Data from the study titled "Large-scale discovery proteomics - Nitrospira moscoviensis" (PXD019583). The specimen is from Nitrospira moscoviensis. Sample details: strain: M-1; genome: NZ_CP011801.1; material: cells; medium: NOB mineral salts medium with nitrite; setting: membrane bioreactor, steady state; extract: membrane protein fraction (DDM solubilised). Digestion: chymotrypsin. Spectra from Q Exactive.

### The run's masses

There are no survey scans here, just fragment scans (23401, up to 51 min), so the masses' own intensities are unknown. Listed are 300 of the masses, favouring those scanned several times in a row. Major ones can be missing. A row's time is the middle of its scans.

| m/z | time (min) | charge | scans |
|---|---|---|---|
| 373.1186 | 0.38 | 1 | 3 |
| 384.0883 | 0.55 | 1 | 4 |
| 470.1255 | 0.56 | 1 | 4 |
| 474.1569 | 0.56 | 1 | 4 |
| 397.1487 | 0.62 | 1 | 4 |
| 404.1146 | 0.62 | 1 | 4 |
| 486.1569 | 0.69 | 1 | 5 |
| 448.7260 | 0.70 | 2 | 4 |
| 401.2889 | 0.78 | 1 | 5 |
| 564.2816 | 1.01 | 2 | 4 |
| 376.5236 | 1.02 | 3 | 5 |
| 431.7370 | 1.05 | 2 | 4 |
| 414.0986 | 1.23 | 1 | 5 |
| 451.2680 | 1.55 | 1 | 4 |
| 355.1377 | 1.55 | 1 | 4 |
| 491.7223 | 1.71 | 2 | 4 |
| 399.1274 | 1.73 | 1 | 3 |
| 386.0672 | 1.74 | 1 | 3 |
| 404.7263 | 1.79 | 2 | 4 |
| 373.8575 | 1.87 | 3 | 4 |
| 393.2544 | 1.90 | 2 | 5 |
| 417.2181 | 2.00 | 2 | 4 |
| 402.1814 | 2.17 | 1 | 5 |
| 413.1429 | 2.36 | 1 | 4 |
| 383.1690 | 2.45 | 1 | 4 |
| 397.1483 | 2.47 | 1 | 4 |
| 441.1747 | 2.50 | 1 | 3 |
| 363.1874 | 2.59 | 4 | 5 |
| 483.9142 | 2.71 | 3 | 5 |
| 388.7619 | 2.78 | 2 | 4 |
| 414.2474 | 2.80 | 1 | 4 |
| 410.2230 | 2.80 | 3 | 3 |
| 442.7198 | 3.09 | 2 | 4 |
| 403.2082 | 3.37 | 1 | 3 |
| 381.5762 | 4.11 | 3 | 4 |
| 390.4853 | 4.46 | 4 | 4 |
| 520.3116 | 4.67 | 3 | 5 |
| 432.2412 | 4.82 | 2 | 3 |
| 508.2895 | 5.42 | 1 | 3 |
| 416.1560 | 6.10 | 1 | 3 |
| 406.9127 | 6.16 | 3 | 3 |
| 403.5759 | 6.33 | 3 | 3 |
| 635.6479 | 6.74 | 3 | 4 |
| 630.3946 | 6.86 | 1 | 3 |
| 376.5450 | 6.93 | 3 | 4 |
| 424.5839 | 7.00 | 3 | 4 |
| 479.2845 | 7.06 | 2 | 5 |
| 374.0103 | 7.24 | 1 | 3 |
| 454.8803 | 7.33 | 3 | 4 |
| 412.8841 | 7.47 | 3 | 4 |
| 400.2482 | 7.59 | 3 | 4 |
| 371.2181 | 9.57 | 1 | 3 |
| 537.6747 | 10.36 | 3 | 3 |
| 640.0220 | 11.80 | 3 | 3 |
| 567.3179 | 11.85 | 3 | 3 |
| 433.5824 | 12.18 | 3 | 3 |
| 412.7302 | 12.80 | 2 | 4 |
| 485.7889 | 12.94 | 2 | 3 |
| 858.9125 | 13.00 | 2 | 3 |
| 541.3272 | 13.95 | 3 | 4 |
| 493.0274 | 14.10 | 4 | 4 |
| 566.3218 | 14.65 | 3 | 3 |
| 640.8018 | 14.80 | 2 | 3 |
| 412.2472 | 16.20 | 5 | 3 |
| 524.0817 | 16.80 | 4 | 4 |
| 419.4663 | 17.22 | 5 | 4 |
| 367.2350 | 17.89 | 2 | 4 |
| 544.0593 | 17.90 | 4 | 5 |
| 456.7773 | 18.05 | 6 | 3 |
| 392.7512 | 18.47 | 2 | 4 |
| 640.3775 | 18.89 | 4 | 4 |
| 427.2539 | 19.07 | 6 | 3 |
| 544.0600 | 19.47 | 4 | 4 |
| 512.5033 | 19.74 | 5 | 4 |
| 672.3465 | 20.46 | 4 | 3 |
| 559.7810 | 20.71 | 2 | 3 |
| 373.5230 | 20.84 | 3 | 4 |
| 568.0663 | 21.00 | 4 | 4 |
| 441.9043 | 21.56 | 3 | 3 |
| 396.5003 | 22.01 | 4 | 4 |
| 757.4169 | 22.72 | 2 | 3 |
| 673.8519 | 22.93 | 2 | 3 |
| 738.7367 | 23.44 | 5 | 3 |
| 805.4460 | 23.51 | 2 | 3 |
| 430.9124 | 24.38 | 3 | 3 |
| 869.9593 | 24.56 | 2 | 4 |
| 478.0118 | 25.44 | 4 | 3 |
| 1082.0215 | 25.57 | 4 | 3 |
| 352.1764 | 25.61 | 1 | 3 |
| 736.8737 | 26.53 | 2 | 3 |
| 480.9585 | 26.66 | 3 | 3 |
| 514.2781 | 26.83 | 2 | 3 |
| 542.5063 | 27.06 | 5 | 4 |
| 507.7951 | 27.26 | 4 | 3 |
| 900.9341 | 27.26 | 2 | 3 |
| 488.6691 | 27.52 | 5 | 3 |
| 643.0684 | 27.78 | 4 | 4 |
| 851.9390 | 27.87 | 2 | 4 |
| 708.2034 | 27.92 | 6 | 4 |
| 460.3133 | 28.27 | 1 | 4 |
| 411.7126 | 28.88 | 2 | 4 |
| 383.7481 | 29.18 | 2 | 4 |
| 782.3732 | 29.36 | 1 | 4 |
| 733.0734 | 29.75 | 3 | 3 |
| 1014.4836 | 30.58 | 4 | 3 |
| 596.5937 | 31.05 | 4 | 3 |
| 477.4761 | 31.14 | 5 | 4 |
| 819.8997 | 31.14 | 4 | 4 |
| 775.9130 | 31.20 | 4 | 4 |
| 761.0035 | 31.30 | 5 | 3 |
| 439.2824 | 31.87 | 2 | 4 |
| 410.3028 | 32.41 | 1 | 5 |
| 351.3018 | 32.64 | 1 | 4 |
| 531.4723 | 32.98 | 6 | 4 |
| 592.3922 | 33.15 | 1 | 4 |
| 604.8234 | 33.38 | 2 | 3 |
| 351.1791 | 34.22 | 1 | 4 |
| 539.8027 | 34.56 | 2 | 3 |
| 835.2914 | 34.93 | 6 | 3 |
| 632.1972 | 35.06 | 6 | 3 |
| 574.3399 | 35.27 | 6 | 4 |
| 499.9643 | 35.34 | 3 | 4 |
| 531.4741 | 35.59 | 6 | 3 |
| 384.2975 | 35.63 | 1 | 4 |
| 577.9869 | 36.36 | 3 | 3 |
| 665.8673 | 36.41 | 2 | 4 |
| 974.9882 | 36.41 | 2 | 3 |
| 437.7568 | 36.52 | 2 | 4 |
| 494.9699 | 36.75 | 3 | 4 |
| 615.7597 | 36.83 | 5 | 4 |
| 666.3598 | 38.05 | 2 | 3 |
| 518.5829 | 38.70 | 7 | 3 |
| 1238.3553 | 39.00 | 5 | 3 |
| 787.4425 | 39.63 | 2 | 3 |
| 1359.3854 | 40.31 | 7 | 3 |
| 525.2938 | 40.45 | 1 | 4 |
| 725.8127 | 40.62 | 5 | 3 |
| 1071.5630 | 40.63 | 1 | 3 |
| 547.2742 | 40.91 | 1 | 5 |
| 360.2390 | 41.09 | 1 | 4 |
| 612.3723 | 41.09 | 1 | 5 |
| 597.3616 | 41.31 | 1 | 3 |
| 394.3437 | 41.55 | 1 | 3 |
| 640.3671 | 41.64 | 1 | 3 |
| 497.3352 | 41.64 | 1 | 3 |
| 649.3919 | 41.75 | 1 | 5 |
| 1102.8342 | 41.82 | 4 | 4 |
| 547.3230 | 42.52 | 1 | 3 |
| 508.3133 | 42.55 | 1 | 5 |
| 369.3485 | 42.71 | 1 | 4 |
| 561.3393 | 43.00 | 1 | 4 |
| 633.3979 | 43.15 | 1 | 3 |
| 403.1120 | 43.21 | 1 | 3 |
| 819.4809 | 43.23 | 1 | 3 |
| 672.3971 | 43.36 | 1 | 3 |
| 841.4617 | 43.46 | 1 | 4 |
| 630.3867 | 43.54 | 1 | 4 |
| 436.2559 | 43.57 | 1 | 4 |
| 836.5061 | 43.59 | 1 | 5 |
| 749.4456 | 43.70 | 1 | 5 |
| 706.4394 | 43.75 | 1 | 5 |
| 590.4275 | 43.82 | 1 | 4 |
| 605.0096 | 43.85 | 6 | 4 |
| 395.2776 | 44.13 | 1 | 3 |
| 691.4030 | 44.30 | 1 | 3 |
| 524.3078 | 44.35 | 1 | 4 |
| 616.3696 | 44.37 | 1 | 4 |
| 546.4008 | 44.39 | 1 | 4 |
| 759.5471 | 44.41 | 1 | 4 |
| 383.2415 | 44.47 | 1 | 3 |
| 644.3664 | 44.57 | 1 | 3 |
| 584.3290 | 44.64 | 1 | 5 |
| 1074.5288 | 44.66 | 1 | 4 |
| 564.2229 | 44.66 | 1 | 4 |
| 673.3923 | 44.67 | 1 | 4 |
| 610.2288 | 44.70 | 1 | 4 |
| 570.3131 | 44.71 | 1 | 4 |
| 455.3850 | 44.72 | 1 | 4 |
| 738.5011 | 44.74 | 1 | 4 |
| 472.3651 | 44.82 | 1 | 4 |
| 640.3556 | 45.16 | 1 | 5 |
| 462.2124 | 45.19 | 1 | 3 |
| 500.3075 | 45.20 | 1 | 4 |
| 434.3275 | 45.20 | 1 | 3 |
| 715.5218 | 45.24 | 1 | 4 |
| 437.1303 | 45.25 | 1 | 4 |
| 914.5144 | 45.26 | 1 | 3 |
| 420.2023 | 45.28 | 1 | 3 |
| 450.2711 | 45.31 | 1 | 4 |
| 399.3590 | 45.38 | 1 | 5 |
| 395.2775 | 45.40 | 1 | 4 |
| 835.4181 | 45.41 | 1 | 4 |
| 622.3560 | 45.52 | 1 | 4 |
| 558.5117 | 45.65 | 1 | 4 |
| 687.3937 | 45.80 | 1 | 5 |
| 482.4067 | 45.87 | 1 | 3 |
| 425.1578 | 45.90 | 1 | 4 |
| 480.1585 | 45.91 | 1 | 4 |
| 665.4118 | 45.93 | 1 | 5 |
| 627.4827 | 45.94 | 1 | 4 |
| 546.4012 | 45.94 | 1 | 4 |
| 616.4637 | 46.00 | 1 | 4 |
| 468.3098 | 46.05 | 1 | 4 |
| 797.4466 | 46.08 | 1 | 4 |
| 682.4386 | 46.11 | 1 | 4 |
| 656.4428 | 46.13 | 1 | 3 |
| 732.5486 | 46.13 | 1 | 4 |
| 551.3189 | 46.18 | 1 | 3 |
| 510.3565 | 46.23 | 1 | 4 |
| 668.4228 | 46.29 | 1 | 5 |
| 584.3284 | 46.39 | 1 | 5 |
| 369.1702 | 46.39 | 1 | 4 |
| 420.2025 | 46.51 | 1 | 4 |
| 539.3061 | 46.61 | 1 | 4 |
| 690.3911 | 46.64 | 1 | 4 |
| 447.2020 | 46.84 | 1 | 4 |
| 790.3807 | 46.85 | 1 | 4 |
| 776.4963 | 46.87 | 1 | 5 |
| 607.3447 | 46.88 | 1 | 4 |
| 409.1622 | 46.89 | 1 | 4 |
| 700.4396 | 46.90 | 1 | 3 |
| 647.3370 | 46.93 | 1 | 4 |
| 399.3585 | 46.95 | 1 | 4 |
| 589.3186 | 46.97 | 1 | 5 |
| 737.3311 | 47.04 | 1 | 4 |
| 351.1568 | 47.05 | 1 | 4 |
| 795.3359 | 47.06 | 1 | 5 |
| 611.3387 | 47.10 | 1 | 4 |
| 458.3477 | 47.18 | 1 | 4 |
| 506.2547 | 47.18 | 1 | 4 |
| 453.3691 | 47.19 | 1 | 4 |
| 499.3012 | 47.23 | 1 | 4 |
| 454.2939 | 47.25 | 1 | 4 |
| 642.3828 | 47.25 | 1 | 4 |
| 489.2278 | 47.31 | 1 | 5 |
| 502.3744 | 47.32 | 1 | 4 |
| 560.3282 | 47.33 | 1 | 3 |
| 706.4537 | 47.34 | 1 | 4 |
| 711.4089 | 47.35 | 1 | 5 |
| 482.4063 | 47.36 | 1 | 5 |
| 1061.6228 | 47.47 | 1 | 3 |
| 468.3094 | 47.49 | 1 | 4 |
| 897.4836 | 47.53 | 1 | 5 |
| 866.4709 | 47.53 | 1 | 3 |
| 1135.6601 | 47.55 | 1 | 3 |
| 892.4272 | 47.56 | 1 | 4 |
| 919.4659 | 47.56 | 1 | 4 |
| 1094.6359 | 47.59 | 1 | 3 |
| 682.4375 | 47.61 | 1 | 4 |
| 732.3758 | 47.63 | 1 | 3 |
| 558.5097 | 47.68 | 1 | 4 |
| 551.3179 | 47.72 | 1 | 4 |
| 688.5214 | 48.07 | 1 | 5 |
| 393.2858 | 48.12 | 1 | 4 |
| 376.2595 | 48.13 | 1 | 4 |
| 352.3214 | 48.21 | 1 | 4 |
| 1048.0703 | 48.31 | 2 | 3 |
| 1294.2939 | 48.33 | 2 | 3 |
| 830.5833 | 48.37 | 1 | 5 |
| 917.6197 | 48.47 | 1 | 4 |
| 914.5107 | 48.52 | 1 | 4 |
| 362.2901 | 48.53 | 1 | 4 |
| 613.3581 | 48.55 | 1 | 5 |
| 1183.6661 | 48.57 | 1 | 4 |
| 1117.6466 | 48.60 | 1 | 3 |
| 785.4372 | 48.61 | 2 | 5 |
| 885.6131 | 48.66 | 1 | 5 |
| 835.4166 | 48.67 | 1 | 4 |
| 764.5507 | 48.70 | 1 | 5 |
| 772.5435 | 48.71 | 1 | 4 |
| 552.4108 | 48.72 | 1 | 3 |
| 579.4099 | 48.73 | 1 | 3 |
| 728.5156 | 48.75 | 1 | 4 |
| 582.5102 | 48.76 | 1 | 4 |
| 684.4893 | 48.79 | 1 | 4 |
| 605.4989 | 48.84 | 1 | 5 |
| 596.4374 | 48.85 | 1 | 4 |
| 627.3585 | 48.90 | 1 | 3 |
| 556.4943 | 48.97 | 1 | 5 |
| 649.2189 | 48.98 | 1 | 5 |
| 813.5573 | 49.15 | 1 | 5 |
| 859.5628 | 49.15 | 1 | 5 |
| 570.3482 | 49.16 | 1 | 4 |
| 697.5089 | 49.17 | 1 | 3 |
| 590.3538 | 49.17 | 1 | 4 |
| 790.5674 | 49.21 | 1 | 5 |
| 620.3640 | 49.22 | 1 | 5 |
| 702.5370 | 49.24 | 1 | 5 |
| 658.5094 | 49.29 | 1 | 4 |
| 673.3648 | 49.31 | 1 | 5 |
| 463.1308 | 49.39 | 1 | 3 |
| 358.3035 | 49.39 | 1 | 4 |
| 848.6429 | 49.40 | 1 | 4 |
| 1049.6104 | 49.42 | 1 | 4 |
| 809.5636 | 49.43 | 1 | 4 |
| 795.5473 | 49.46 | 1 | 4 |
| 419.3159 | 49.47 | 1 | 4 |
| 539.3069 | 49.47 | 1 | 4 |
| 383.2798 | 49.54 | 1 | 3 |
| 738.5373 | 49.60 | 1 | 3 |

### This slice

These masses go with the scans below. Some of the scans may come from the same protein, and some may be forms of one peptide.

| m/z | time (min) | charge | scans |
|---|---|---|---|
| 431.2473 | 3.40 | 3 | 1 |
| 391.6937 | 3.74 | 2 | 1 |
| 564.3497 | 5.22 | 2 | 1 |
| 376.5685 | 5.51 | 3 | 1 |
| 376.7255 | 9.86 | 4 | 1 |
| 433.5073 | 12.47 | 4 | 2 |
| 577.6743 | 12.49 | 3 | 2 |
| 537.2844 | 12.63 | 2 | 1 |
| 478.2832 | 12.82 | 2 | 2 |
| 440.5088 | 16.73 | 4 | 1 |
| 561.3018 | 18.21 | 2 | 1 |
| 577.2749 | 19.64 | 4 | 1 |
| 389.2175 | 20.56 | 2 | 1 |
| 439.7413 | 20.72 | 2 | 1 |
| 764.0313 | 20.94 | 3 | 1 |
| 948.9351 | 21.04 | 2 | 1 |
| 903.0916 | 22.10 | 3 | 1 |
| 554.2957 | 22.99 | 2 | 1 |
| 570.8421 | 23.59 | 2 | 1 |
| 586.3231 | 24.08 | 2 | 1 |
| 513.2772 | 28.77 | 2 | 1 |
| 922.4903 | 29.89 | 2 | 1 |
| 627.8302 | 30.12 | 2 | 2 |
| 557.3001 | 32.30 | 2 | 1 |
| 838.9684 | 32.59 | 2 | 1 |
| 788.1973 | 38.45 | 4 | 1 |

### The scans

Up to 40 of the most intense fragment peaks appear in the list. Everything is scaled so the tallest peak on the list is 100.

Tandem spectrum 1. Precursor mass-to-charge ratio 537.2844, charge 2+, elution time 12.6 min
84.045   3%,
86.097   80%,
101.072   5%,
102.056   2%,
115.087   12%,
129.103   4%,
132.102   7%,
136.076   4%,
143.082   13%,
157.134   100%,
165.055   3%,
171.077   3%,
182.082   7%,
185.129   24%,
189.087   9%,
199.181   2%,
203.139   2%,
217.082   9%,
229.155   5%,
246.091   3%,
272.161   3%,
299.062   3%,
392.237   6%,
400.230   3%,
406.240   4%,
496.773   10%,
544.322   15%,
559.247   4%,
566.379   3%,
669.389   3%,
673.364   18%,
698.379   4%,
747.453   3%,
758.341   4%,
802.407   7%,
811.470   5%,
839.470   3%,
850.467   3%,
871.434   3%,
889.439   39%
Best candidate: AISEEGRQAL
Confidence in the match: secure
Fragment annotation: imm(E-H2O) 84.05 | imm(L/I) 86.10 | imm(Q) 101.07 | imm(E) 102.06 | y_1 132.10 | a_2 157.13 | b_2 185.13 | int(SE-CO) 189.09 | y_2 203.14 | int(SE) 217.08 | b_3 272.16 | y_5 544.32 | y_6 673.36 | y_7 802.41 | b_8 871.43 | y_8 889.44

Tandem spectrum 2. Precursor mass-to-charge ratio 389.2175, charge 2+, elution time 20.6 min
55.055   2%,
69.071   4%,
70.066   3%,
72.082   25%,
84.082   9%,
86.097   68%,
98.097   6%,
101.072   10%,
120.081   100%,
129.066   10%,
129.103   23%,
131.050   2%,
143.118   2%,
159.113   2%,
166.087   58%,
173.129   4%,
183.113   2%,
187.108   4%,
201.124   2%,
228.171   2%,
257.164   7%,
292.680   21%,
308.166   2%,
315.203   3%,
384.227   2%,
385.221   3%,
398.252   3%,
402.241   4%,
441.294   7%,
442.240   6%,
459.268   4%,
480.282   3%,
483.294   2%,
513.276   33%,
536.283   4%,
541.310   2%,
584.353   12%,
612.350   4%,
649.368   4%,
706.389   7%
Best candidate: AGLRDVF
Confidence in the match: secure
Fragment annotation: imm(V) 72.08 | imm(L/I) 86.10 | a_2 101.07 | imm(F) 120.08 | b_2 129.07 | y_1 166.09 | int(LRD) 385.22 | b_4 398.25 | int(GLRD) 442.24 | b_5 513.28 | y_4 536.28 | a_6 584.35 | b_6 612.35 | y_5 649.37 | y_6 706.39

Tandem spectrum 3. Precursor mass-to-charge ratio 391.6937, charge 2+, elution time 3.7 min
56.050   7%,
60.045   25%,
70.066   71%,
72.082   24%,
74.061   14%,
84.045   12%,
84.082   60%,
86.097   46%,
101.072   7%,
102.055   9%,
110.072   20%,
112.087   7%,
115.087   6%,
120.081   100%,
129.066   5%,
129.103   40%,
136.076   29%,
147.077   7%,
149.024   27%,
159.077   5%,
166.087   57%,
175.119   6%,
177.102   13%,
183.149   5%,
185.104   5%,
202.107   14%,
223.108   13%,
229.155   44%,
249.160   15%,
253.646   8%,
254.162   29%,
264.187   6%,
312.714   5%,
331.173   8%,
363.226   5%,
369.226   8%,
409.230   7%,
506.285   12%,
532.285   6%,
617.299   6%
Best candidate: SSRQTGF
Confidence in the match: probable
Fragment annotation: a_1 60.05 | imm(T) 74.06 | imm(Q-NH3) 84.05 | imm(Q) 101.07 | imm(R-NH3) 112.09 | imm(F) 120.08 | a_2 147.08 | y_1 166.09 | y_2 223.11 | b_3 331.17 | b_6 617.30

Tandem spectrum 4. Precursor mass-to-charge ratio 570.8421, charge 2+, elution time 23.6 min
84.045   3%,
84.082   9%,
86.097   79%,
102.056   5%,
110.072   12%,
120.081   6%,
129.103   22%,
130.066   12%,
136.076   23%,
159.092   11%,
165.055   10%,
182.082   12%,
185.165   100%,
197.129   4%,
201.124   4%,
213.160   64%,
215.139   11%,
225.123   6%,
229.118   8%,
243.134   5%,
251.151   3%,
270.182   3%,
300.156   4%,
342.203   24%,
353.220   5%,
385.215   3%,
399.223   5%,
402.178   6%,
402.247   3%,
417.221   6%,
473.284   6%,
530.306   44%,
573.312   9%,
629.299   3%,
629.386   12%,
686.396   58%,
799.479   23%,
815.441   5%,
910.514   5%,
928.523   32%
Best candidate: LVELGVGANRL
Confidence in the match: secure
Fragment annotation: imm(E-H2O) 84.05 | imm(L/I) 86.10 | imm(E) 102.06 | a_2 185.17 | int(VE-CO) 201.12 | b_2 213.16 | int(EL-CO) 215.14 | int(EL-H2O) 225.12 | int(VE) 229.12 | int(EL) 243.13 | int(LGV) 270.18 | int(ELG) 300.16 | b_3 342.20 | int(VELG) 399.22 | y_3 402.25 | y_4 473.28 | y_5 530.31 | y_7 686.40 | y_8 799.48 | y_9-H2O 910.51 | y_9 928.52

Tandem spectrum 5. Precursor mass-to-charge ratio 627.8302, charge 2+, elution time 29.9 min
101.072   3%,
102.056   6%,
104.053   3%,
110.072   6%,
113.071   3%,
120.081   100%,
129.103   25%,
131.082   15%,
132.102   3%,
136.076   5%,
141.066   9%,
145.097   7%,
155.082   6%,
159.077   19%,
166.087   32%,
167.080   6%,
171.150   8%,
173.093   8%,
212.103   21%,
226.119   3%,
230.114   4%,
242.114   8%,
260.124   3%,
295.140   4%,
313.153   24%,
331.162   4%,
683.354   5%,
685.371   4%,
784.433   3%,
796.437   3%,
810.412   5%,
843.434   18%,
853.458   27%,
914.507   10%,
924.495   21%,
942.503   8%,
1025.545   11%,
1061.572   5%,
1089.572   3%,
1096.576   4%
Best candidate: ASATAGLRDVFF
Confidence in the match: secure
Fragment annotation: imm(F) 120.08 | a_2 131.08 | b_2-H2O 141.07 | int(AT-CO) 145.10 | int(AT-H2O) 155.08 | b_2 159.08 | y_1 166.09 | int(AT) 173.09 | b_3-H2O 212.10 | b_3 230.11 | int(SAT-H2O) 242.11 | int(SAT) 260.12 | y_2 313.15 | b_4 331.16 | y_5 683.35 | y_6 796.44 | b_9 843.43 | y_7 853.46 | a_10 914.51 | y_8 924.50 | b_10 942.50 | y_9 1025.55 | a_11 1061.57 | b_11 1089.57 | y_10 1096.58

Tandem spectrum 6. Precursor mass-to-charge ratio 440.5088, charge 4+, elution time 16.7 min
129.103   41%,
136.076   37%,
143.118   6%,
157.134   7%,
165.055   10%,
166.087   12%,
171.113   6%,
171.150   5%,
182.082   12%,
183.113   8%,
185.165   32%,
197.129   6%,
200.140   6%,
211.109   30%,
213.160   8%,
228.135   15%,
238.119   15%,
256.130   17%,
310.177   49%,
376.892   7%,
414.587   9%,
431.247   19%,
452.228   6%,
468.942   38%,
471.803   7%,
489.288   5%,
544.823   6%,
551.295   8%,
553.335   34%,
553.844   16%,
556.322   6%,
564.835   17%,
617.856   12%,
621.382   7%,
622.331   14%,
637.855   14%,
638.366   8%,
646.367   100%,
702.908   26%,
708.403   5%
Best candidate: [Formyl]-NLVLGEKRAKAVRNY
Confidence in the match: favoured
Fragment annotation: imm(Y) 136.08 | int(LG-CO) 143.12 | int(LG) 171.11 | y_1 182.08 | int(LV-CO) 185.17 | int(AK) 200.14 | int(LV) 213.16 | a_2 228.14 | b_2-H2O 238.12 | b_2 256.13 | y_11^3 431.25 | y_3 452.23 | y_12^3 468.94 | y_8^2 489.29 | y_9-NH3^2 544.82 | y_4 551.30 | y_9^2 553.34 | y_10^2 617.86 | y_5 622.33 | y_11-NH3^2 637.86 | y_11^2 646.37 | y_12^2 702.91

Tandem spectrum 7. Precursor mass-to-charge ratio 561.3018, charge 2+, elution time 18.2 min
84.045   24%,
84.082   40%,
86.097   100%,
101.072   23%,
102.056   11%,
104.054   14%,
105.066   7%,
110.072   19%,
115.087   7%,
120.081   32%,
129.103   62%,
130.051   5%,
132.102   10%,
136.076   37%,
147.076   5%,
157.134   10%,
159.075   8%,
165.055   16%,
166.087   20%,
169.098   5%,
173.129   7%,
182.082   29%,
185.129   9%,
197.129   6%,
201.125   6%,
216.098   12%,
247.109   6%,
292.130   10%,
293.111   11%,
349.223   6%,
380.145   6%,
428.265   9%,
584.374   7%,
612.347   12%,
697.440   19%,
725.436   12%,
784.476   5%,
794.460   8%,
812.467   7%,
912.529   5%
Best candidate: TGLRPSISQY
Confidence in the match: secure
Fragment annotation: imm(Q-NH3) 84.05 | imm(L/I) 86.10 | imm(Q) 101.07 | imm(Y) 136.08 | b_2 159.08 | y_1 182.08 | y_2-H2O 292.13 | y_2-NH3 293.11 | y_3-NH3 380.15 | b_4 428.27 | b_6 612.35 | a_7 697.44 | b_7 725.44 | a_8 784.48 | b_8-H2O 794.46 | b_8 812.47

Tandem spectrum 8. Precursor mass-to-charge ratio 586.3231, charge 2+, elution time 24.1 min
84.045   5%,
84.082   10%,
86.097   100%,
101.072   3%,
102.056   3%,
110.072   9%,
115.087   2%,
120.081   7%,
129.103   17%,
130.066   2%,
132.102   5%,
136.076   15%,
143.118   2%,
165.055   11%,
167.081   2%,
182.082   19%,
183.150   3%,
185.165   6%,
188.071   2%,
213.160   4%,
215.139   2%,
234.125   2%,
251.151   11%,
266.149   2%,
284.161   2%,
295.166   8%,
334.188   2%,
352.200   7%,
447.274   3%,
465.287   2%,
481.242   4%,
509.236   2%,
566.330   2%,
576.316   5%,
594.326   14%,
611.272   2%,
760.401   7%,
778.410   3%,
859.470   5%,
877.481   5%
Best candidate: LHTLEPSVIY
Confidence in the match: secure
Fragment annotation: imm(E-H2O) 84.05 | imm(L/I) 86.10 | imm(E) 102.06 | imm(H) 110.07 | imm(Y) 136.08 | y_1 182.08 | int(VI-CO) 185.17 | int(VI) 213.16 | int(TL) 215.14 | b_2 251.15 | int(PSV-H2O) 266.15 | int(PSV) 284.16 | y_2 295.17 | b_3-H2O 334.19 | b_3 352.20 | b_4-H2O 447.27 | b_4 465.29 | int(HTLE) 481.24 | a_5 566.33 | b_5-H2O 576.32 | b_5 594.33 | b_7-H2O 760.40 | b_7 778.41 | b_8-H2O 859.47 | b_8 877.48

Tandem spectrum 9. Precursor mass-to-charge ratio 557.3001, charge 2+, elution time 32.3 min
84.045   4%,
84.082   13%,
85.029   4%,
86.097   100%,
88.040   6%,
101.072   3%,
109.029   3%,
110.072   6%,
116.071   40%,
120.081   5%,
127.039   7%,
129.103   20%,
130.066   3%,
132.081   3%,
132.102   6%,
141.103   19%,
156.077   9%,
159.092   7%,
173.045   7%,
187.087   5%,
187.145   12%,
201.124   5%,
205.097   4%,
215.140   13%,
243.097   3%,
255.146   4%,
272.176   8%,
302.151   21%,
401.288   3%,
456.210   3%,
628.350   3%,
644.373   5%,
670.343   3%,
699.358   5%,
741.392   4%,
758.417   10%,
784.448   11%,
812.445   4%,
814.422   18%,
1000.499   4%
Best candidate: LWGERGLPW
Confidence in the match: probable
Fragment annotation: imm(E-H2O) 84.05 | imm(L/I) 86.10 | imm(W) 159.09 | y_1-H2O 187.09 | y_1 205.10 | a_2 272.18 | y_2 302.15 | b_6 699.36 | a_7 784.45 | b_7 812.45 | y_7 814.42 | y_8 1000.50

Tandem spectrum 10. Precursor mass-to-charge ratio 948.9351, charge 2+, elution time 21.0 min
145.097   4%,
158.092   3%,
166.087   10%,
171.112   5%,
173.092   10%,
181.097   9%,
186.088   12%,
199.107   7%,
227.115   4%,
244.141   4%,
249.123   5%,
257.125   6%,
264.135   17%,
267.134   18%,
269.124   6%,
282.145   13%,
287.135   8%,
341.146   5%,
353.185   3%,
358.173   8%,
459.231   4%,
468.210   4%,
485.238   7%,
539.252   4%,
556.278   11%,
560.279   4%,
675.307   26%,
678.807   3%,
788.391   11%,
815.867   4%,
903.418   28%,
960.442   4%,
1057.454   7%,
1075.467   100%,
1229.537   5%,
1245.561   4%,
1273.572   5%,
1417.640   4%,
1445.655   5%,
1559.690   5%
Best candidate: SRQSTDLDGDPTTANATF
Confidence in the match: secure
Fragment annotation: int(TA-CO) 145.10 | int(AN-CO) 158.09 | y_1 166.09 | int(PT-CO) 171.11 | int(TA) 173.09 | int(PT-H2O) 181.10 | int(AN) 186.09 | int(PT) 199.11 | b_2-NH3 227.12 | b_2 244.14 | y_2-H2O 249.12 | int(ANA) 257.13 | y_2 267.13 | int(TAN-H2O) 269.12 | int(TAN) 287.14 | int(TANA) 358.17 | b_4 459.23 | int(PTTAN) 485.24 | b_5 560.28 | b_6 675.31 | b_13-H2O^2 678.81 | b_7 788.39 | b_16^2 815.87 | b_8 903.42 | b_9 960.44 | b_10-H2O 1057.45 | b_10 1075.47 | b_12 1273.57 | b_14 1445.66 | b_15 1559.69

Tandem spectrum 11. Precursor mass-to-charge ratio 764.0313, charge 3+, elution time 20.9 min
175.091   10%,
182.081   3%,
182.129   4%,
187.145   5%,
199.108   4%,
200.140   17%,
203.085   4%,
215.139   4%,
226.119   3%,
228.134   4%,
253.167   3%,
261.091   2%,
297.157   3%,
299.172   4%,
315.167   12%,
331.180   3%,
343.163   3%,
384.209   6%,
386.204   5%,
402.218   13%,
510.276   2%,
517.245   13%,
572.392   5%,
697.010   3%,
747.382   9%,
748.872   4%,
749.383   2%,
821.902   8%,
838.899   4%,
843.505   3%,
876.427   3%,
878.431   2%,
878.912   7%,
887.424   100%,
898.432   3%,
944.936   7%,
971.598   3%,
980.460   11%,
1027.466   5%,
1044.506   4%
Best candidate: MAKADPGAAGRQMEEIRAEQM
Confidence in the match: probable
Fragment annotation: a_2 175.09 | int(AK) 200.14 | b_2 203.09 | int(PGA) 226.12 | y_2-NH3 261.09 | int(PGAA) 297.16 | int(KAD) 315.17 | b_3 331.18 | b_4-H2O 384.21 | int(AKAD) 386.20 | b_4 402.22 | int(PGAAGR) 510.28 | b_5 517.25 | y_6 747.38 | y_15^2 838.90 | y_7 876.43 | y_16-NH3^2 878.91 | y_16^2 887.42 | b_17-NH3^2 898.43 | y_17^2 944.94 | y_18^2 980.46 | y_19^2 1044.51

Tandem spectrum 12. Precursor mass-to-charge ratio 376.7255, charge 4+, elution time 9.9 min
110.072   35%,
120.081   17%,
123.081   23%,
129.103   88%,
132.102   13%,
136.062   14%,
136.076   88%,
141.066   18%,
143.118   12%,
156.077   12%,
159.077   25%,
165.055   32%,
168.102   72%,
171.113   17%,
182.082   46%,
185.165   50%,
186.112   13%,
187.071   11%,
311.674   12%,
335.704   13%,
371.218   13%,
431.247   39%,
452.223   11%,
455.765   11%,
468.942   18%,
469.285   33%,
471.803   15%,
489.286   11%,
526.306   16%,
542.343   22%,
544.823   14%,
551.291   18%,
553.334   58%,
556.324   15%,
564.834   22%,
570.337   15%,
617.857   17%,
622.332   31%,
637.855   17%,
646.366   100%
Best candidate: VLGEKRAKAVRNY
Confidence in the match: secure
Fragment annotation: imm(Y) 136.08 | int(LG-CO) 143.12 | int(GE-CO) 159.08 | int(LG) 171.11 | y_1 182.08 | a_2 185.17 | int(GE) 187.07 | y_11^3 431.25 | y_3 452.22 | y_12^3 468.94 | y_8^2 489.29 | y_9-NH3^2 544.82 | y_4 551.29 | y_9^2 553.33 | y_10^2 617.86 | y_5 622.33 | y_11-NH3^2 637.86 | y_11^2 646.37

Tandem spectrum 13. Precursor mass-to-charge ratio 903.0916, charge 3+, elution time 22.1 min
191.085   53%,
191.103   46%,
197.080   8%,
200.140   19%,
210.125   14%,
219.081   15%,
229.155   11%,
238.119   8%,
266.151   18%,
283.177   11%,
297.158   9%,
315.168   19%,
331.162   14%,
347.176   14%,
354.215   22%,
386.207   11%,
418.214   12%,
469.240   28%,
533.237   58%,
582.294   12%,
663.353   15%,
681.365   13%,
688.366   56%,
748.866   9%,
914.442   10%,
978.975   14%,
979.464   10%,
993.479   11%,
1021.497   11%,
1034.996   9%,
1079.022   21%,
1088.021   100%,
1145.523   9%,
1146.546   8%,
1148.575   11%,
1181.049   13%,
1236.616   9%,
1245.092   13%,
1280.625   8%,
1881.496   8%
Best candidate: M[Oxidation]AKADPGAAGRQMEEIRAEQMASATA
Confidence in the match: probable
Fragment annotation: a_2 191.09 | y_2 191.10 | int(AK) 200.14 | b_2 219.08 | b_3-CH4SO 283.18 | int(PGAA) 297.16 | int(KAD) 315.17 | y_4-H2O 331.16 | b_3 347.18 | b_4-CH4SO 354.22 | int(AKAD) 386.21 | b_4 418.21 | b_5-CH4SO 469.24 | b_5 533.24 | b_20^2 1079.02 | y_21^2 1088.02 | y_22^2 1145.52 | y_11 1148.58 | y_23^2 1181.05 | y_24^2 1245.09 | y_25^2 1280.63

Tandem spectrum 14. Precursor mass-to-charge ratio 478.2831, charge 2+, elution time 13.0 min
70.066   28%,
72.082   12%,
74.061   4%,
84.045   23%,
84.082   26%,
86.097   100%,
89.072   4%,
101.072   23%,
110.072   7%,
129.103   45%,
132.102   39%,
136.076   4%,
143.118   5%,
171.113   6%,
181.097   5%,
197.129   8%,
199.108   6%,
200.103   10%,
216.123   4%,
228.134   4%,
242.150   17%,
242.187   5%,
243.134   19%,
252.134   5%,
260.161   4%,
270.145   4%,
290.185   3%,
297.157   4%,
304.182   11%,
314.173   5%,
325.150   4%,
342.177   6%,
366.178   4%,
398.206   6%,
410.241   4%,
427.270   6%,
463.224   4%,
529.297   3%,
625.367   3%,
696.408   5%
Best candidate: IKANPTAQL
Confidence in the match: secure
Fragment annotation: imm(P) 70.07 | imm(T) 74.06 | imm(Q-NH3) 84.05 | imm(K-NH3) 84.08 | imm(L/I) 86.10 | imm(Q) 101.07 | y_1 132.10 | int(PT-CO) 171.11 | int(PT-H2O) 181.10 | int(PT) 199.11 | int(AQ) 200.10 | y_2-H2O 242.15 | b_2 242.19 | y_2-NH3 243.13 | int(PTA-H2O) 252.13 | y_2 260.16 | int(PTA) 270.15 | b_6-H2O^2 304.18 | y_3-NH3 314.17 | int(PTAQ) 398.21 | b_4-NH3 410.24 | b_4 427.27 | y_5 529.30 | b_6 625.37 | b_7 696.41

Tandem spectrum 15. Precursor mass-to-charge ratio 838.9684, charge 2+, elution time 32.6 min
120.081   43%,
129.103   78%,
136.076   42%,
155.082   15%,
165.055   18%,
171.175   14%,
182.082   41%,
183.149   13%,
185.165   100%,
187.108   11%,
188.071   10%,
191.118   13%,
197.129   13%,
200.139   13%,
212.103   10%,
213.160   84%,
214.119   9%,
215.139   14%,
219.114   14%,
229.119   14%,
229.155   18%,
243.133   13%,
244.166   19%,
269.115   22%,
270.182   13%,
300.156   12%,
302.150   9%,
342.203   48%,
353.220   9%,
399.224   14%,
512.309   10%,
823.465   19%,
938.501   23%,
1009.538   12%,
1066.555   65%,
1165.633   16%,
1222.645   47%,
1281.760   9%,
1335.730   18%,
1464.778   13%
Compared with scan 4, this peptide measures about 536.25 Da heavier. Recurring here: that scan's b_2 and b_3. Moved by the same mass: that scan's y_3 to 938.50 (y_8 here), y_4 to 1009.54 (y_9 here), y_5 to 1066.56 (y_10 here), y_7 to 1222.65 (y_12 here), y_8 to 1335.73 (y_13 here).
Best candidate: LVELGVGAN[Deamidated]RLSVVSY
Confidence in the match: secure
Fragment annotation: imm(Y) 136.08 | y_1 182.08 | a_2 185.17 | int(SV) 187.11 | b_2 213.16 | int(GVG) 214.12 | int(EL-CO) 215.14 | int(VE) 229.12 | int(EL) 243.13 | y_2 269.12 | int(LGV) 270.18 | int(ELG) 300.16 | b_3 342.20 | int(VELG) 399.22 | b_5 512.31 | y_7 823.47 | y_8 938.50 | y_9 1009.54 | y_10 1066.56 | y_11 1165.63 | y_12 1222.65 | y_13 1335.73 | y_14 1464.78

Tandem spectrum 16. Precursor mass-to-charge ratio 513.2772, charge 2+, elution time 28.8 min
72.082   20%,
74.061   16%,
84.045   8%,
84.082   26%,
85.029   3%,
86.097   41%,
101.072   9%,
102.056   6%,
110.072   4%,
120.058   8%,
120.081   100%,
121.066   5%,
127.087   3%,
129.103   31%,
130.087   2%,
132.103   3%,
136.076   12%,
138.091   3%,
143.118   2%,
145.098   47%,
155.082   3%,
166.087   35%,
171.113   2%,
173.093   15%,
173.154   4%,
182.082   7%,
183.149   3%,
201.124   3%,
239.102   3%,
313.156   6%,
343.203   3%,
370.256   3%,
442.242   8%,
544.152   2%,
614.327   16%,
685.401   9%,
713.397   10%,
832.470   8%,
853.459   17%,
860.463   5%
Compared with scan 5, the neutral mass is about 229.11 Da lighter. The peaks in common include scan 5's y_1, y_2 and y_7. Shifted by that mass: that scan's b_9 to 614.33 (b_6 here), b_10 to 713.40 (b_7 here), b_11 to 860.46 (b_8 here).
Best candidate: TAGLRDVFF
Confidence in the match: secure
Fragment annotation: imm(V) 72.08 | a_1 74.06 | imm(L/I) 86.10 | imm(F) 120.08 | int(GL-CO) 143.12 | a_2 145.10 | b_2-H2O 155.08 | y_1 166.09 | int(GL) 171.11 | b_2 173.09 | y_2 313.16 | b_4 343.20 | int(GLRD) 442.24 | b_6 614.33 | a_7 685.40 | b_7 713.40 | a_8 832.47 | y_7 853.46 | b_8 860.46

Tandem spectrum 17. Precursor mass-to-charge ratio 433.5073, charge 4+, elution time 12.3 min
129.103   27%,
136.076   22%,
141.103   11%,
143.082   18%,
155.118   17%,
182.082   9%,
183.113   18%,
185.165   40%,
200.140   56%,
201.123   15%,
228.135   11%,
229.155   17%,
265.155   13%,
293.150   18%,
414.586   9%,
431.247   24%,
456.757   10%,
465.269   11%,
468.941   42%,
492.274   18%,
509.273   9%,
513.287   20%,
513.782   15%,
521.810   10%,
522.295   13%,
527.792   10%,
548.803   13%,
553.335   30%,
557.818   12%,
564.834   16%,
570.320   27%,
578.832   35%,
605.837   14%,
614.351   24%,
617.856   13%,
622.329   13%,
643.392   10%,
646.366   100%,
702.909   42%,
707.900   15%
Compared with scan 12, the neutral mass is about 227.13 Da heavier. Recurring here: scan 12's y_1, y_5, y_9^2, y_10^2, y_11^2, y_11^3 and y_12^3.
Best candidate: NLVLGEKRAKAVRNY
Confidence in the match: secure
Fragment annotation: imm(Y) 136.08 | y_1 182.08 | a_2 200.14 | b_2 228.14 | y_11^3 431.25 | y_12^3 468.94 | y_9^2 553.34 | y_10^2 617.86 | y_5 622.33 | y_11^2 646.37 | y_12^2 702.91

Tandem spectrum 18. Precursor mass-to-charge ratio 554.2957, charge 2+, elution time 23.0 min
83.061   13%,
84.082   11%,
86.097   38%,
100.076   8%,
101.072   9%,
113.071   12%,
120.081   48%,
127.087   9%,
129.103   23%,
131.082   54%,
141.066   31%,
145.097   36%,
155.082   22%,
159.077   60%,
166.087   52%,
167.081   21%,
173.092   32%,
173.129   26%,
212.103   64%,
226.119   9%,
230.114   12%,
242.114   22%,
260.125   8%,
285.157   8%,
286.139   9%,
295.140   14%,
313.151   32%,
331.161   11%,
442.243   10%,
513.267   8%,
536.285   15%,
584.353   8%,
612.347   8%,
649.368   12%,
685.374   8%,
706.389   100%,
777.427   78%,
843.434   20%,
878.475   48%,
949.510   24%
Against scan 5, the neutral mass is about 147.07 Da lighter. Shared peaks include scan 5's b_2, b_3, b_4, b_9 and y_1. Shifted by that mass: that scan's y_5 to 536.29 (y_4 here), y_6 to 649.37 (y_5 here), y_7 to 706.39 (y_6 here), y_8 to 777.43 (y_7 here), y_9 to 878.48 (y_8 here).
Best candidate: ASATAGLRDVF
Confidence in the match: secure
Fragment annotation: imm(L/I) 86.10 | imm(F) 120.08 | a_2 131.08 | b_2-H2O 141.07 | int(AT-CO) 145.10 | int(AT-H2O) 155.08 | b_2 159.08 | y_1 166.09 | int(AT) 173.09 | b_3-H2O 212.10 | b_3 230.11 | int(SAT-H2O) 242.11 | int(SAT) 260.13 | b_4-H2O 313.15 | b_4 331.16 | int(GLRD) 442.24 | y_4 536.29 | y_5 649.37 | y_6 706.39 | y_7 777.43 | b_9 843.43 | y_8 878.48 | y_9 949.51

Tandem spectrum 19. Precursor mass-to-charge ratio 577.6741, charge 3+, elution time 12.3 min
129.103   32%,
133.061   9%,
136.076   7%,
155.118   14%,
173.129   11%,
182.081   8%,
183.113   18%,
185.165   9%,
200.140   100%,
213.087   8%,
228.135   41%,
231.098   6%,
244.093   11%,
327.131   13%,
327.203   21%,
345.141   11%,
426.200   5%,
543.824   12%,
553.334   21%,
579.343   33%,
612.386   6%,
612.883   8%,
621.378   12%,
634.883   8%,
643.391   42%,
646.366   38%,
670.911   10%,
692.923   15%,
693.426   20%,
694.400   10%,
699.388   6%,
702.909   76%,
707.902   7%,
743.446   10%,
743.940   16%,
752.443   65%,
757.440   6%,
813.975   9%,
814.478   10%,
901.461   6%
The same neutral mass as scan 17, in a different charge state and at about the same time. The peaks in common include that scan's b_2, y_1, y_9^2, y_11^2 and y_12^2.
Best candidate: NLVLGEKRAKAVRNY
Confidence in the match: probable
Fragment annotation: imm(Y) 136.08 | y_1 182.08 | a_2 200.14 | b_2 228.14 | b_3 327.20 | y_9^2 553.33 | y_11^2 646.37 | y_12-NH3^2 694.40 | y_12^2 702.91 | y_13^2 752.44

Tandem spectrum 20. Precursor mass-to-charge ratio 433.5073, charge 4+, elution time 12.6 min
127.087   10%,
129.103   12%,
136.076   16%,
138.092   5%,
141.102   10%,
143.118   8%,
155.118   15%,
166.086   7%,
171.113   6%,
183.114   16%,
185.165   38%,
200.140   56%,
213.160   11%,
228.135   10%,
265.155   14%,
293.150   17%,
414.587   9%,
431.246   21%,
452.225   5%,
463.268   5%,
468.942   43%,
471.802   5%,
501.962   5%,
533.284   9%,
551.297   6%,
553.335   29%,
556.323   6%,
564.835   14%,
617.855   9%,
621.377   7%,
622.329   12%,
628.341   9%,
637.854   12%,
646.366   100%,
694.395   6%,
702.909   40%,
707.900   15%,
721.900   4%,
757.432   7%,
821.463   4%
The same precursor as scan 17 and at about the same time. The peaks in common include scan 17's b_2, y_5, y_9^2, y_10^2, y_11^2, y_11^3, y_12^2 and y_12^3.
Best candidate: NLVLGEKRAKAVRNY
Confidence in the match: secure
Fragment annotation: imm(Y) 136.08 | int(LG-CO) 143.12 | int(LG) 171.11 | int(LV-CO) 185.17 | a_2 200.14 | int(LV) 213.16 | b_2 228.14 | y_11^3 431.25 | y_3 452.23 | y_12^3 468.94 | y_13^3 501.96 | y_4-H2O 533.28 | y_4 551.30 | y_9^2 553.34 | y_10^2 617.86 | y_5 622.33 | y_11-NH3^2 637.85 | y_11^2 646.37 | y_12-NH3^2 694.40 | y_12^2 702.91 | y_7 821.46

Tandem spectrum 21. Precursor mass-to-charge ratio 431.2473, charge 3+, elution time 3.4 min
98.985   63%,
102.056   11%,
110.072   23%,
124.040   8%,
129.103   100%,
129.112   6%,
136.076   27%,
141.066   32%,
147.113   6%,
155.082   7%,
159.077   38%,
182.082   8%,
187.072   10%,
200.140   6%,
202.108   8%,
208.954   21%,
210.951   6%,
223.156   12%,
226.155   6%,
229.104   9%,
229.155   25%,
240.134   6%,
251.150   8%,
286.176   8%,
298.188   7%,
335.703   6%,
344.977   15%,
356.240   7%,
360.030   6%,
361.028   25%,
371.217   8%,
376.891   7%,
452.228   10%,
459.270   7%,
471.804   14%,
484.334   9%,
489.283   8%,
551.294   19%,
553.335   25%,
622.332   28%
Against scan 12, this peptide measures about 212.15 Da lighter. Recurring here: scan 12's y_1, y_3, y_4, y_5, y_8^2 and y_9^2.
Best candidate: GEKRAKAVRNY
Confidence in the match: secure
Fragment annotation: imm(E) 102.06 | imm(Y) 136.08 | a_2 159.08 | y_1 182.08 | b_2 187.07 | b_6^2 335.70 | int(KRA) 356.24 | y_3 452.23 | int(KRAK) 484.33 | y_8^2 489.28 | y_4 551.29 | y_9^2 553.34 | y_5 622.33

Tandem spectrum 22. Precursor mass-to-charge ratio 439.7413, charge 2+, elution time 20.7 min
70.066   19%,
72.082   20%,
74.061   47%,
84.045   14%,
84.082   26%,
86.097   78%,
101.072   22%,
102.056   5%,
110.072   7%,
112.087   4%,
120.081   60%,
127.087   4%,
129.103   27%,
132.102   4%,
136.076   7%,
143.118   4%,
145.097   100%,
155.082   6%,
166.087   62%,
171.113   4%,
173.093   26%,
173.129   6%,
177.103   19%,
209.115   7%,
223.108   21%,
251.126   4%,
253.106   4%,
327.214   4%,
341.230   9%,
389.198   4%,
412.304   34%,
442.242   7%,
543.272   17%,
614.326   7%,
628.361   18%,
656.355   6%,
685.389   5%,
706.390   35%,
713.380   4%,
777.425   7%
Relative to scan 2, this peptide measures about 101.05 Da heavier. The peaks in common include that scan's y_1 and y_6. Shifted by that mass: that scan's b_5 to 614.33 (b_6 here).
Best candidate: TAGLRDVF
Confidence in the match: secure
Fragment annotation: imm(V) 72.08 | a_1 74.06 | imm(L/I) 86.10 | imm(R-NH3) 112.09 | imm(F) 120.08 | int(GL-CO) 143.12 | a_2 145.10 | b_2-H2O 155.08 | y_1 166.09 | int(GL) 171.11 | b_2 173.09 | int(GLR) 327.21 | int(GLRD) 442.24 | b_6 614.33 | y_6 706.39 | y_7 777.43

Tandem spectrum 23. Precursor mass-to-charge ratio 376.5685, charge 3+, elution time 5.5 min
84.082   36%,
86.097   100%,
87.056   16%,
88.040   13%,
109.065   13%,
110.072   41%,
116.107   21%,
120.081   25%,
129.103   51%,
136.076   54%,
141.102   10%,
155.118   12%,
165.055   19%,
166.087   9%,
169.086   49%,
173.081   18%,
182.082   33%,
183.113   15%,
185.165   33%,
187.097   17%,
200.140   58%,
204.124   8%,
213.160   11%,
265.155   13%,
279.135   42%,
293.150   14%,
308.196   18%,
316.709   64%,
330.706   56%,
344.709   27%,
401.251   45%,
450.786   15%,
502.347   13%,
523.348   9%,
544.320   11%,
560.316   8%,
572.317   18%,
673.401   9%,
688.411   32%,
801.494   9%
Compared with scan 19, the neutral mass is about 603.32 Da lighter. Moved by the same mass, divided by the ion's charge: scan 19's y_11^2 to 344.71 (y_6^2 here), y_12^2 to 401.25 (y_7^2 here), y_13^2 to 450.79 (y_8^2 here).
Best candidate: NLVLGEKRAK
Confidence in the match: probable
Fragment annotation: imm(K-NH3) 84.08 | imm(L/I) 86.10 | a_1 87.06 | y_1-H2O 129.10 | a_2 200.14 | y_6^2 344.71 | y_7^2 401.25 | y_8^2 450.79 | y_4 502.35 | y_6 688.41 | y_7 801.49

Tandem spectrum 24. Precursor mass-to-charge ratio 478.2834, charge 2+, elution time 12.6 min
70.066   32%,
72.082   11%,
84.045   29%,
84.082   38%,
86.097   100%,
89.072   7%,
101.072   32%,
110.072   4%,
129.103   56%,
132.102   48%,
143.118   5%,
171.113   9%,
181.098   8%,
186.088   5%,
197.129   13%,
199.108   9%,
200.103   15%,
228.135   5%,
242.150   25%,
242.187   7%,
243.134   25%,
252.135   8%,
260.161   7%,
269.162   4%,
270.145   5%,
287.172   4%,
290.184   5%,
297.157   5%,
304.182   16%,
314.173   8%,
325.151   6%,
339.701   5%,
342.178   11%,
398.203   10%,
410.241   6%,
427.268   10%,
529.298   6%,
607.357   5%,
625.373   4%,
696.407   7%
Same precursor as scan 14 and at about the same time. Shared peaks include that scan's b_2, b_4, b_6, b_7, y_1, y_2 and y_5.
Best candidate: IKANPTAQL
Confidence in the match: secure
Fragment annotation: imm(P) 70.07 | imm(Q-NH3) 84.05 | imm(K-NH3) 84.08 | imm(L/I) 86.10 | imm(Q) 101.07 | y_1 132.10 | int(PT-CO) 171.11 | int(PT-H2O) 181.10 | int(AN) 186.09 | int(PT) 199.11 | int(AQ) 200.10 | y_2-H2O 242.15 | b_2 242.19 | y_2-NH3 243.13 | int(PTA-H2O) 252.14 | y_2 260.16 | int(PTA) 270.15 | b_6-H2O^2 304.18 | y_3-NH3 314.17 | b_7-H2O^2 339.70 | int(PTAQ) 398.20 | b_4-NH3 410.24 | b_4 427.27 | y_5 529.30 | b_6-H2O 607.36 | b_6 625.37 | b_7 696.41

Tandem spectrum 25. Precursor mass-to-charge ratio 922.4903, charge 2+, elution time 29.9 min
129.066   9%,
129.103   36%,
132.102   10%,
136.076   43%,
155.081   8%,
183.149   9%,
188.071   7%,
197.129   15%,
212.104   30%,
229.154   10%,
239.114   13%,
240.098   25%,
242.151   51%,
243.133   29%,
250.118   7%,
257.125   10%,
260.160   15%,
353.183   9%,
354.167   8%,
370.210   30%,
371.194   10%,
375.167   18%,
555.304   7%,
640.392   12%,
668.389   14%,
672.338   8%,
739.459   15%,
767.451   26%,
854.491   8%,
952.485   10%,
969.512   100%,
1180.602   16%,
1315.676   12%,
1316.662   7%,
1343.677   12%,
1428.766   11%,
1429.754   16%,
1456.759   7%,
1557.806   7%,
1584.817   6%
Best candidate: RANVNLVSDPNYLQQL
Confidence in the match: secure
Fragment annotation: y_1 132.10 | imm(Y) 136.08 | int(PN) 212.10 | y_2-H2O 242.15 | y_2-NH3 243.13 | int(QQ) 257.13 | y_2 260.16 | y_3-H2O 370.21 | y_3-NH3 371.19 | int(PNY) 375.17 | b_5 555.30 | a_6 640.39 | b_6 668.39 | b_12^2 672.34 | a_7 739.46 | b_7 767.45 | b_8 854.49 | b_9-NH3 952.49 | b_9 969.51 | b_11 1180.60 | a_12 1315.68 | b_12 1343.68 | a_13 1428.77 | b_13 1456.76 | b_14 1584.82

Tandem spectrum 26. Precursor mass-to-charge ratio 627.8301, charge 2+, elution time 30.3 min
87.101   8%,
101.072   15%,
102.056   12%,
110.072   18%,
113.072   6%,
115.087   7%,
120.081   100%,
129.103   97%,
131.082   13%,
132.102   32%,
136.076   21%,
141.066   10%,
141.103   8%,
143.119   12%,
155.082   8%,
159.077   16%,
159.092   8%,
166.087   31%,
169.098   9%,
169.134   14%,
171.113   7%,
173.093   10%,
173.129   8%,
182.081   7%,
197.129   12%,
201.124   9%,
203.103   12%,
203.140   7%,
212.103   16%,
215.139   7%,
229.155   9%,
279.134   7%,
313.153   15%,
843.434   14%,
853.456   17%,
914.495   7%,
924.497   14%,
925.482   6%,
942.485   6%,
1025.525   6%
The same precursor as scan 5 and at about the same time. Shared peaks include that scan's b_2, b_9, b_10, y_1, y_2, y_7, y_8 and y_9.
Best candidate: ASATAGLRDVFF
Confidence in the match: secure
Fragment annotation: imm(F) 120.08 | a_2 131.08 | b_2-H2O 141.07 | int(GL-CO) 143.12 | int(AT-H2O) 155.08 | b_2 159.08 | y_1 166.09 | int(GL) 171.11 | int(AT) 173.09 | b_3-H2O 212.10 | y_2 313.15 | b_9 843.43 | y_7 853.46 | y_8 924.50 | b_10-NH3 925.48 | b_10 942.49 | y_9 1025.53

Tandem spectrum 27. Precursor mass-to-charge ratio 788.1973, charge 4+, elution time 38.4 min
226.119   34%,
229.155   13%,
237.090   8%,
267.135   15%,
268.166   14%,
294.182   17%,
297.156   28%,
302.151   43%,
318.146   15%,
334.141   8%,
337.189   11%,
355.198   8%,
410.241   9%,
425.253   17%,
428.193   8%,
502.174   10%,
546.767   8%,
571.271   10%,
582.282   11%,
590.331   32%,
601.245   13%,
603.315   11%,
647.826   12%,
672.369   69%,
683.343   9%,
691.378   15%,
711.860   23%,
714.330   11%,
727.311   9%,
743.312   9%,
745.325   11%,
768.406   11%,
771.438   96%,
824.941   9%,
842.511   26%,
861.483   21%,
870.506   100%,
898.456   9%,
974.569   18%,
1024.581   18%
Best candidate: TLSRVDVVPGLSTDVIDLGHVIGITPQAKF picked at isotope +2
Confidence in the match: probable
Fragment annotation: int(PQ) 226.12 | int(PGL) 268.17 | y_2 294.18 | int(PQA) 297.16 | y_6-H2O^2 337.19 | int(PGLS) 355.20 | int(PQAK) 425.25 | int(PGLSTD) 571.27 | y_5 590.33 | b_6 672.37 | y_6 691.38 | b_7 771.44 | a_8 842.51 | y_8 861.48 | b_8 870.51 | y_9 974.57 | b_10 1024.58

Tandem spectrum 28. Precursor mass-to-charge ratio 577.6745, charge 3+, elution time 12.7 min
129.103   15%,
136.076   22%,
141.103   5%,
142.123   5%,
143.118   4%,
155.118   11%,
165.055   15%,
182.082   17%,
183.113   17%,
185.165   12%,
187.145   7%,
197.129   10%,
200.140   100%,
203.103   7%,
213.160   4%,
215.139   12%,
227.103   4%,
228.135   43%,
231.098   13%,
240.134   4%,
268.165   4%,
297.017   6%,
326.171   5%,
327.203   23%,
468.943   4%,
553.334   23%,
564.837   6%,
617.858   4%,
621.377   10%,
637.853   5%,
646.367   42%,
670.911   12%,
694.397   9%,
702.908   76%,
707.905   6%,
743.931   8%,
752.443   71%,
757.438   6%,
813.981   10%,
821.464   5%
Same precursor as scan 19 and at about the same time. The peaks in common include scan 19's b_2, b_3, y_1, y_9^2, y_11^2, y_12^2 and y_13^2.
Best candidate: NLVLGEKRAKAVRNY
Confidence in the match: secure
Fragment annotation: imm(Y) 136.08 | y_1 182.08 | int(LV-CO) 185.17 | a_2 200.14 | int(LV) 213.16 | b_2 228.14 | b_3 327.20 | y_12^3 468.94 | y_9^2 553.33 | y_10^2 617.86 | y_11-NH3^2 637.85 | y_11^2 646.37 | y_12-NH3^2 694.40 | y_12^2 702.91 | y_13-NH3^2 743.93 | y_13^2 752.44 | y_7 821.46

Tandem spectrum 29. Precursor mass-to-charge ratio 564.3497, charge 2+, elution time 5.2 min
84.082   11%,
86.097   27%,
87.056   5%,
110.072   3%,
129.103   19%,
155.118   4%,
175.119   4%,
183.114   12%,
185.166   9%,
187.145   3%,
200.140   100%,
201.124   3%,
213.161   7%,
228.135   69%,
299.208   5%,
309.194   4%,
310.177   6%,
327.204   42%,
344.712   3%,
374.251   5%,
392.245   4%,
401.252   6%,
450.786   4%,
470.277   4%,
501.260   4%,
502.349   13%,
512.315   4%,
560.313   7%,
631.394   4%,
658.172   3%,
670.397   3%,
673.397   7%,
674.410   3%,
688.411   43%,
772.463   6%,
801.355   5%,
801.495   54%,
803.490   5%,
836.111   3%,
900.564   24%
Same neutral mass as scan 23, at another charge and at about the same time. Recurring here: scan 23's y_4, y_6, y_6^2, y_7, y_7^2 and y_8^2.
Best candidate: NLVLGEKRAK
Confidence in the match: secure
Fragment annotation: imm(K-NH3) 84.08 | imm(L/I) 86.10 | a_1 87.06 | y_1-H2O 129.10 | int(LV-CO) 185.17 | a_2 200.14 | y_2-NH3 201.12 | int(LV) 213.16 | b_2 228.14 | a_3 299.21 | b_3-H2O 309.19 | b_3-NH3 310.18 | b_3 327.20 | y_6^2 344.71 | y_3 374.25 | y_7-H2O^2 392.25 | y_7^2 401.25 | y_8^2 450.79 | y_4 502.35 | y_5 631.39 | y_6-H2O 670.40 | y_6 688.41 | y_7 801.50 | y_8 900.56

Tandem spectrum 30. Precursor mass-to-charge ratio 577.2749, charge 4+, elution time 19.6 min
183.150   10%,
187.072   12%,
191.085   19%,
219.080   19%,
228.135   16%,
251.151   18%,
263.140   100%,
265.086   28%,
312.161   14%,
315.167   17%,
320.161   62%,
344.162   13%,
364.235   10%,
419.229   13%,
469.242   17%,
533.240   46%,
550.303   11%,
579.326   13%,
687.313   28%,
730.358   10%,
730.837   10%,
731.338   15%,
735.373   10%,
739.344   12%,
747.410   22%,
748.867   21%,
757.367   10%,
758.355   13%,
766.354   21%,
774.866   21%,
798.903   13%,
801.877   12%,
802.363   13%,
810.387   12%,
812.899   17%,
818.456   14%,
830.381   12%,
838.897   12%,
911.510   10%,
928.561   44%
Against scan 11, this peptide measures about 16.00 Da heavier. Shared peaks include scan 11's y_15^2. Shifted by that mass: that scan's b_2 to 219.08, b_5 to 533.24.
Best candidate: M[Oxidation]AKADPGAAGRQMEEIRAEQM
Confidence in the match: probable
Fragment annotation: a_2 191.09 | b_2 219.08 | int(KAD) 315.17 | b_7^2 344.16 | b_5-CH4SO 469.24 | b_5 533.24 | b_7 687.31 | y_6-NH3 730.36 | y_12-NH3^2 730.84 | y_12-NH3^2 M+1 731.34 | y_12^2 739.34 | b_8 758.36 | y_13-NH3^2 766.35 | y_13^2 774.87 | y_14-NH3^2 801.88 | y_14^2 810.39 | y_15-NH3^2 830.38 | y_15^2 838.90

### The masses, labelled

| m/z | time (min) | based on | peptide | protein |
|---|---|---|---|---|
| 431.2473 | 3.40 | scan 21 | GEKRAKAVRNY | pal |
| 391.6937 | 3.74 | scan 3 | SSRQTGF | LPS-assembly protein LptD (A0A0K2GA99) |
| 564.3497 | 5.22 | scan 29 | NLVLGEKRAK | pal |
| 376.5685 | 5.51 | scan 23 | NLVLGEKRAK | pal |
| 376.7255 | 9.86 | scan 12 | VLGEKRAKAVRNY | pal |
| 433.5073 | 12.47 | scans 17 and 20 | NLVLGEKRAKAVRNY | pal |
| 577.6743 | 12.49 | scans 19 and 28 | NLVLGEKRAKAVRNY | pal |
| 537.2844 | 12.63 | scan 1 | AISEEGRQAL | pal |
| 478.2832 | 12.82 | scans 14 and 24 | IKANPTAQL | pal |
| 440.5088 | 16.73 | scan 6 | [Formyl]-NLVLGEKRAKAVRNY (uncertain) | pal, if the peptide is right |
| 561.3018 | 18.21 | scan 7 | TGLRPSISQY | LPS-assembly protein LptD (A0A0K2GA99) |
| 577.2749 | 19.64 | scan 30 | M[Oxidation]AKADPGAAGRQMEEIRAEQM | pal |
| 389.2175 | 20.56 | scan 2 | AGLRDVF | pal |
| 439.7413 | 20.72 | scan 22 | TAGLRDVF | pal |
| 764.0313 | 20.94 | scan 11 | MAKADPGAAGRQMEEIRAEQM | pal |
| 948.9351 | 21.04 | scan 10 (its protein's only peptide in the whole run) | SRQSTDLDGDPTTANATF | fecA (rests on one peptide) |
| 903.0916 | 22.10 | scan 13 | M[Oxidation]AKADPGAAGRQMEEIRAEQMASATA | pal |
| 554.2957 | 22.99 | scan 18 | ASATAGLRDVF | pal |
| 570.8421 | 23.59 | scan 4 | LVELGVGANRL | pal |
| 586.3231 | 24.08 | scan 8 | LHTLEPSVIY | LPS-assembly protein LptD (A0A0K2GA99) |
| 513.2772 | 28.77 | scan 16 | TAGLRDVFF | pal |
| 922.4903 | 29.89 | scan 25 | RANVNLVSDPNYLQQL | LPS-assembly protein LptD (A0A0K2GA99) |
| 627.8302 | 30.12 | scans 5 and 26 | ASATAGLRDVFF | pal |
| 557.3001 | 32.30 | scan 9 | LWGERGLPW | LPS-assembly protein LptD (A0A0K2GA99) |
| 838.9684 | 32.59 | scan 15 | LVELGVGAN[Deamidated]RLSVVSY | pal |
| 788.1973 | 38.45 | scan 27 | TLSRVDVVPGLSTDVIDLGHVIGITPQAKF picked at isotope +2 | LPS-assembly protein LptD (A0A0K2GA99) |

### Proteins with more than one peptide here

- Scans 1, 2, 4, 5, 11, 12, 13, 14, 15, 16, 17, 18, 19, 20, 21, 22, 23, 24, 26, 28, 29 and 30: 15 peptides of Peptidoglycan-associated protein (pal, A0A0K2GHI3). These scans cover residues 110-142, 148-157, 164-172 and 187-217 of its 246 residues. Scan 6 may belong here too.
- Scans 3, 7, 8, 9, 25 and 27: 6 peptides of LPS-assembly protein LptD (NITMOv2_1443, A0A0K2GA99). These scans cover residues 207-213, 317-332, 415-444, 487-496, 623-632 and 787-795 of its 813 residues.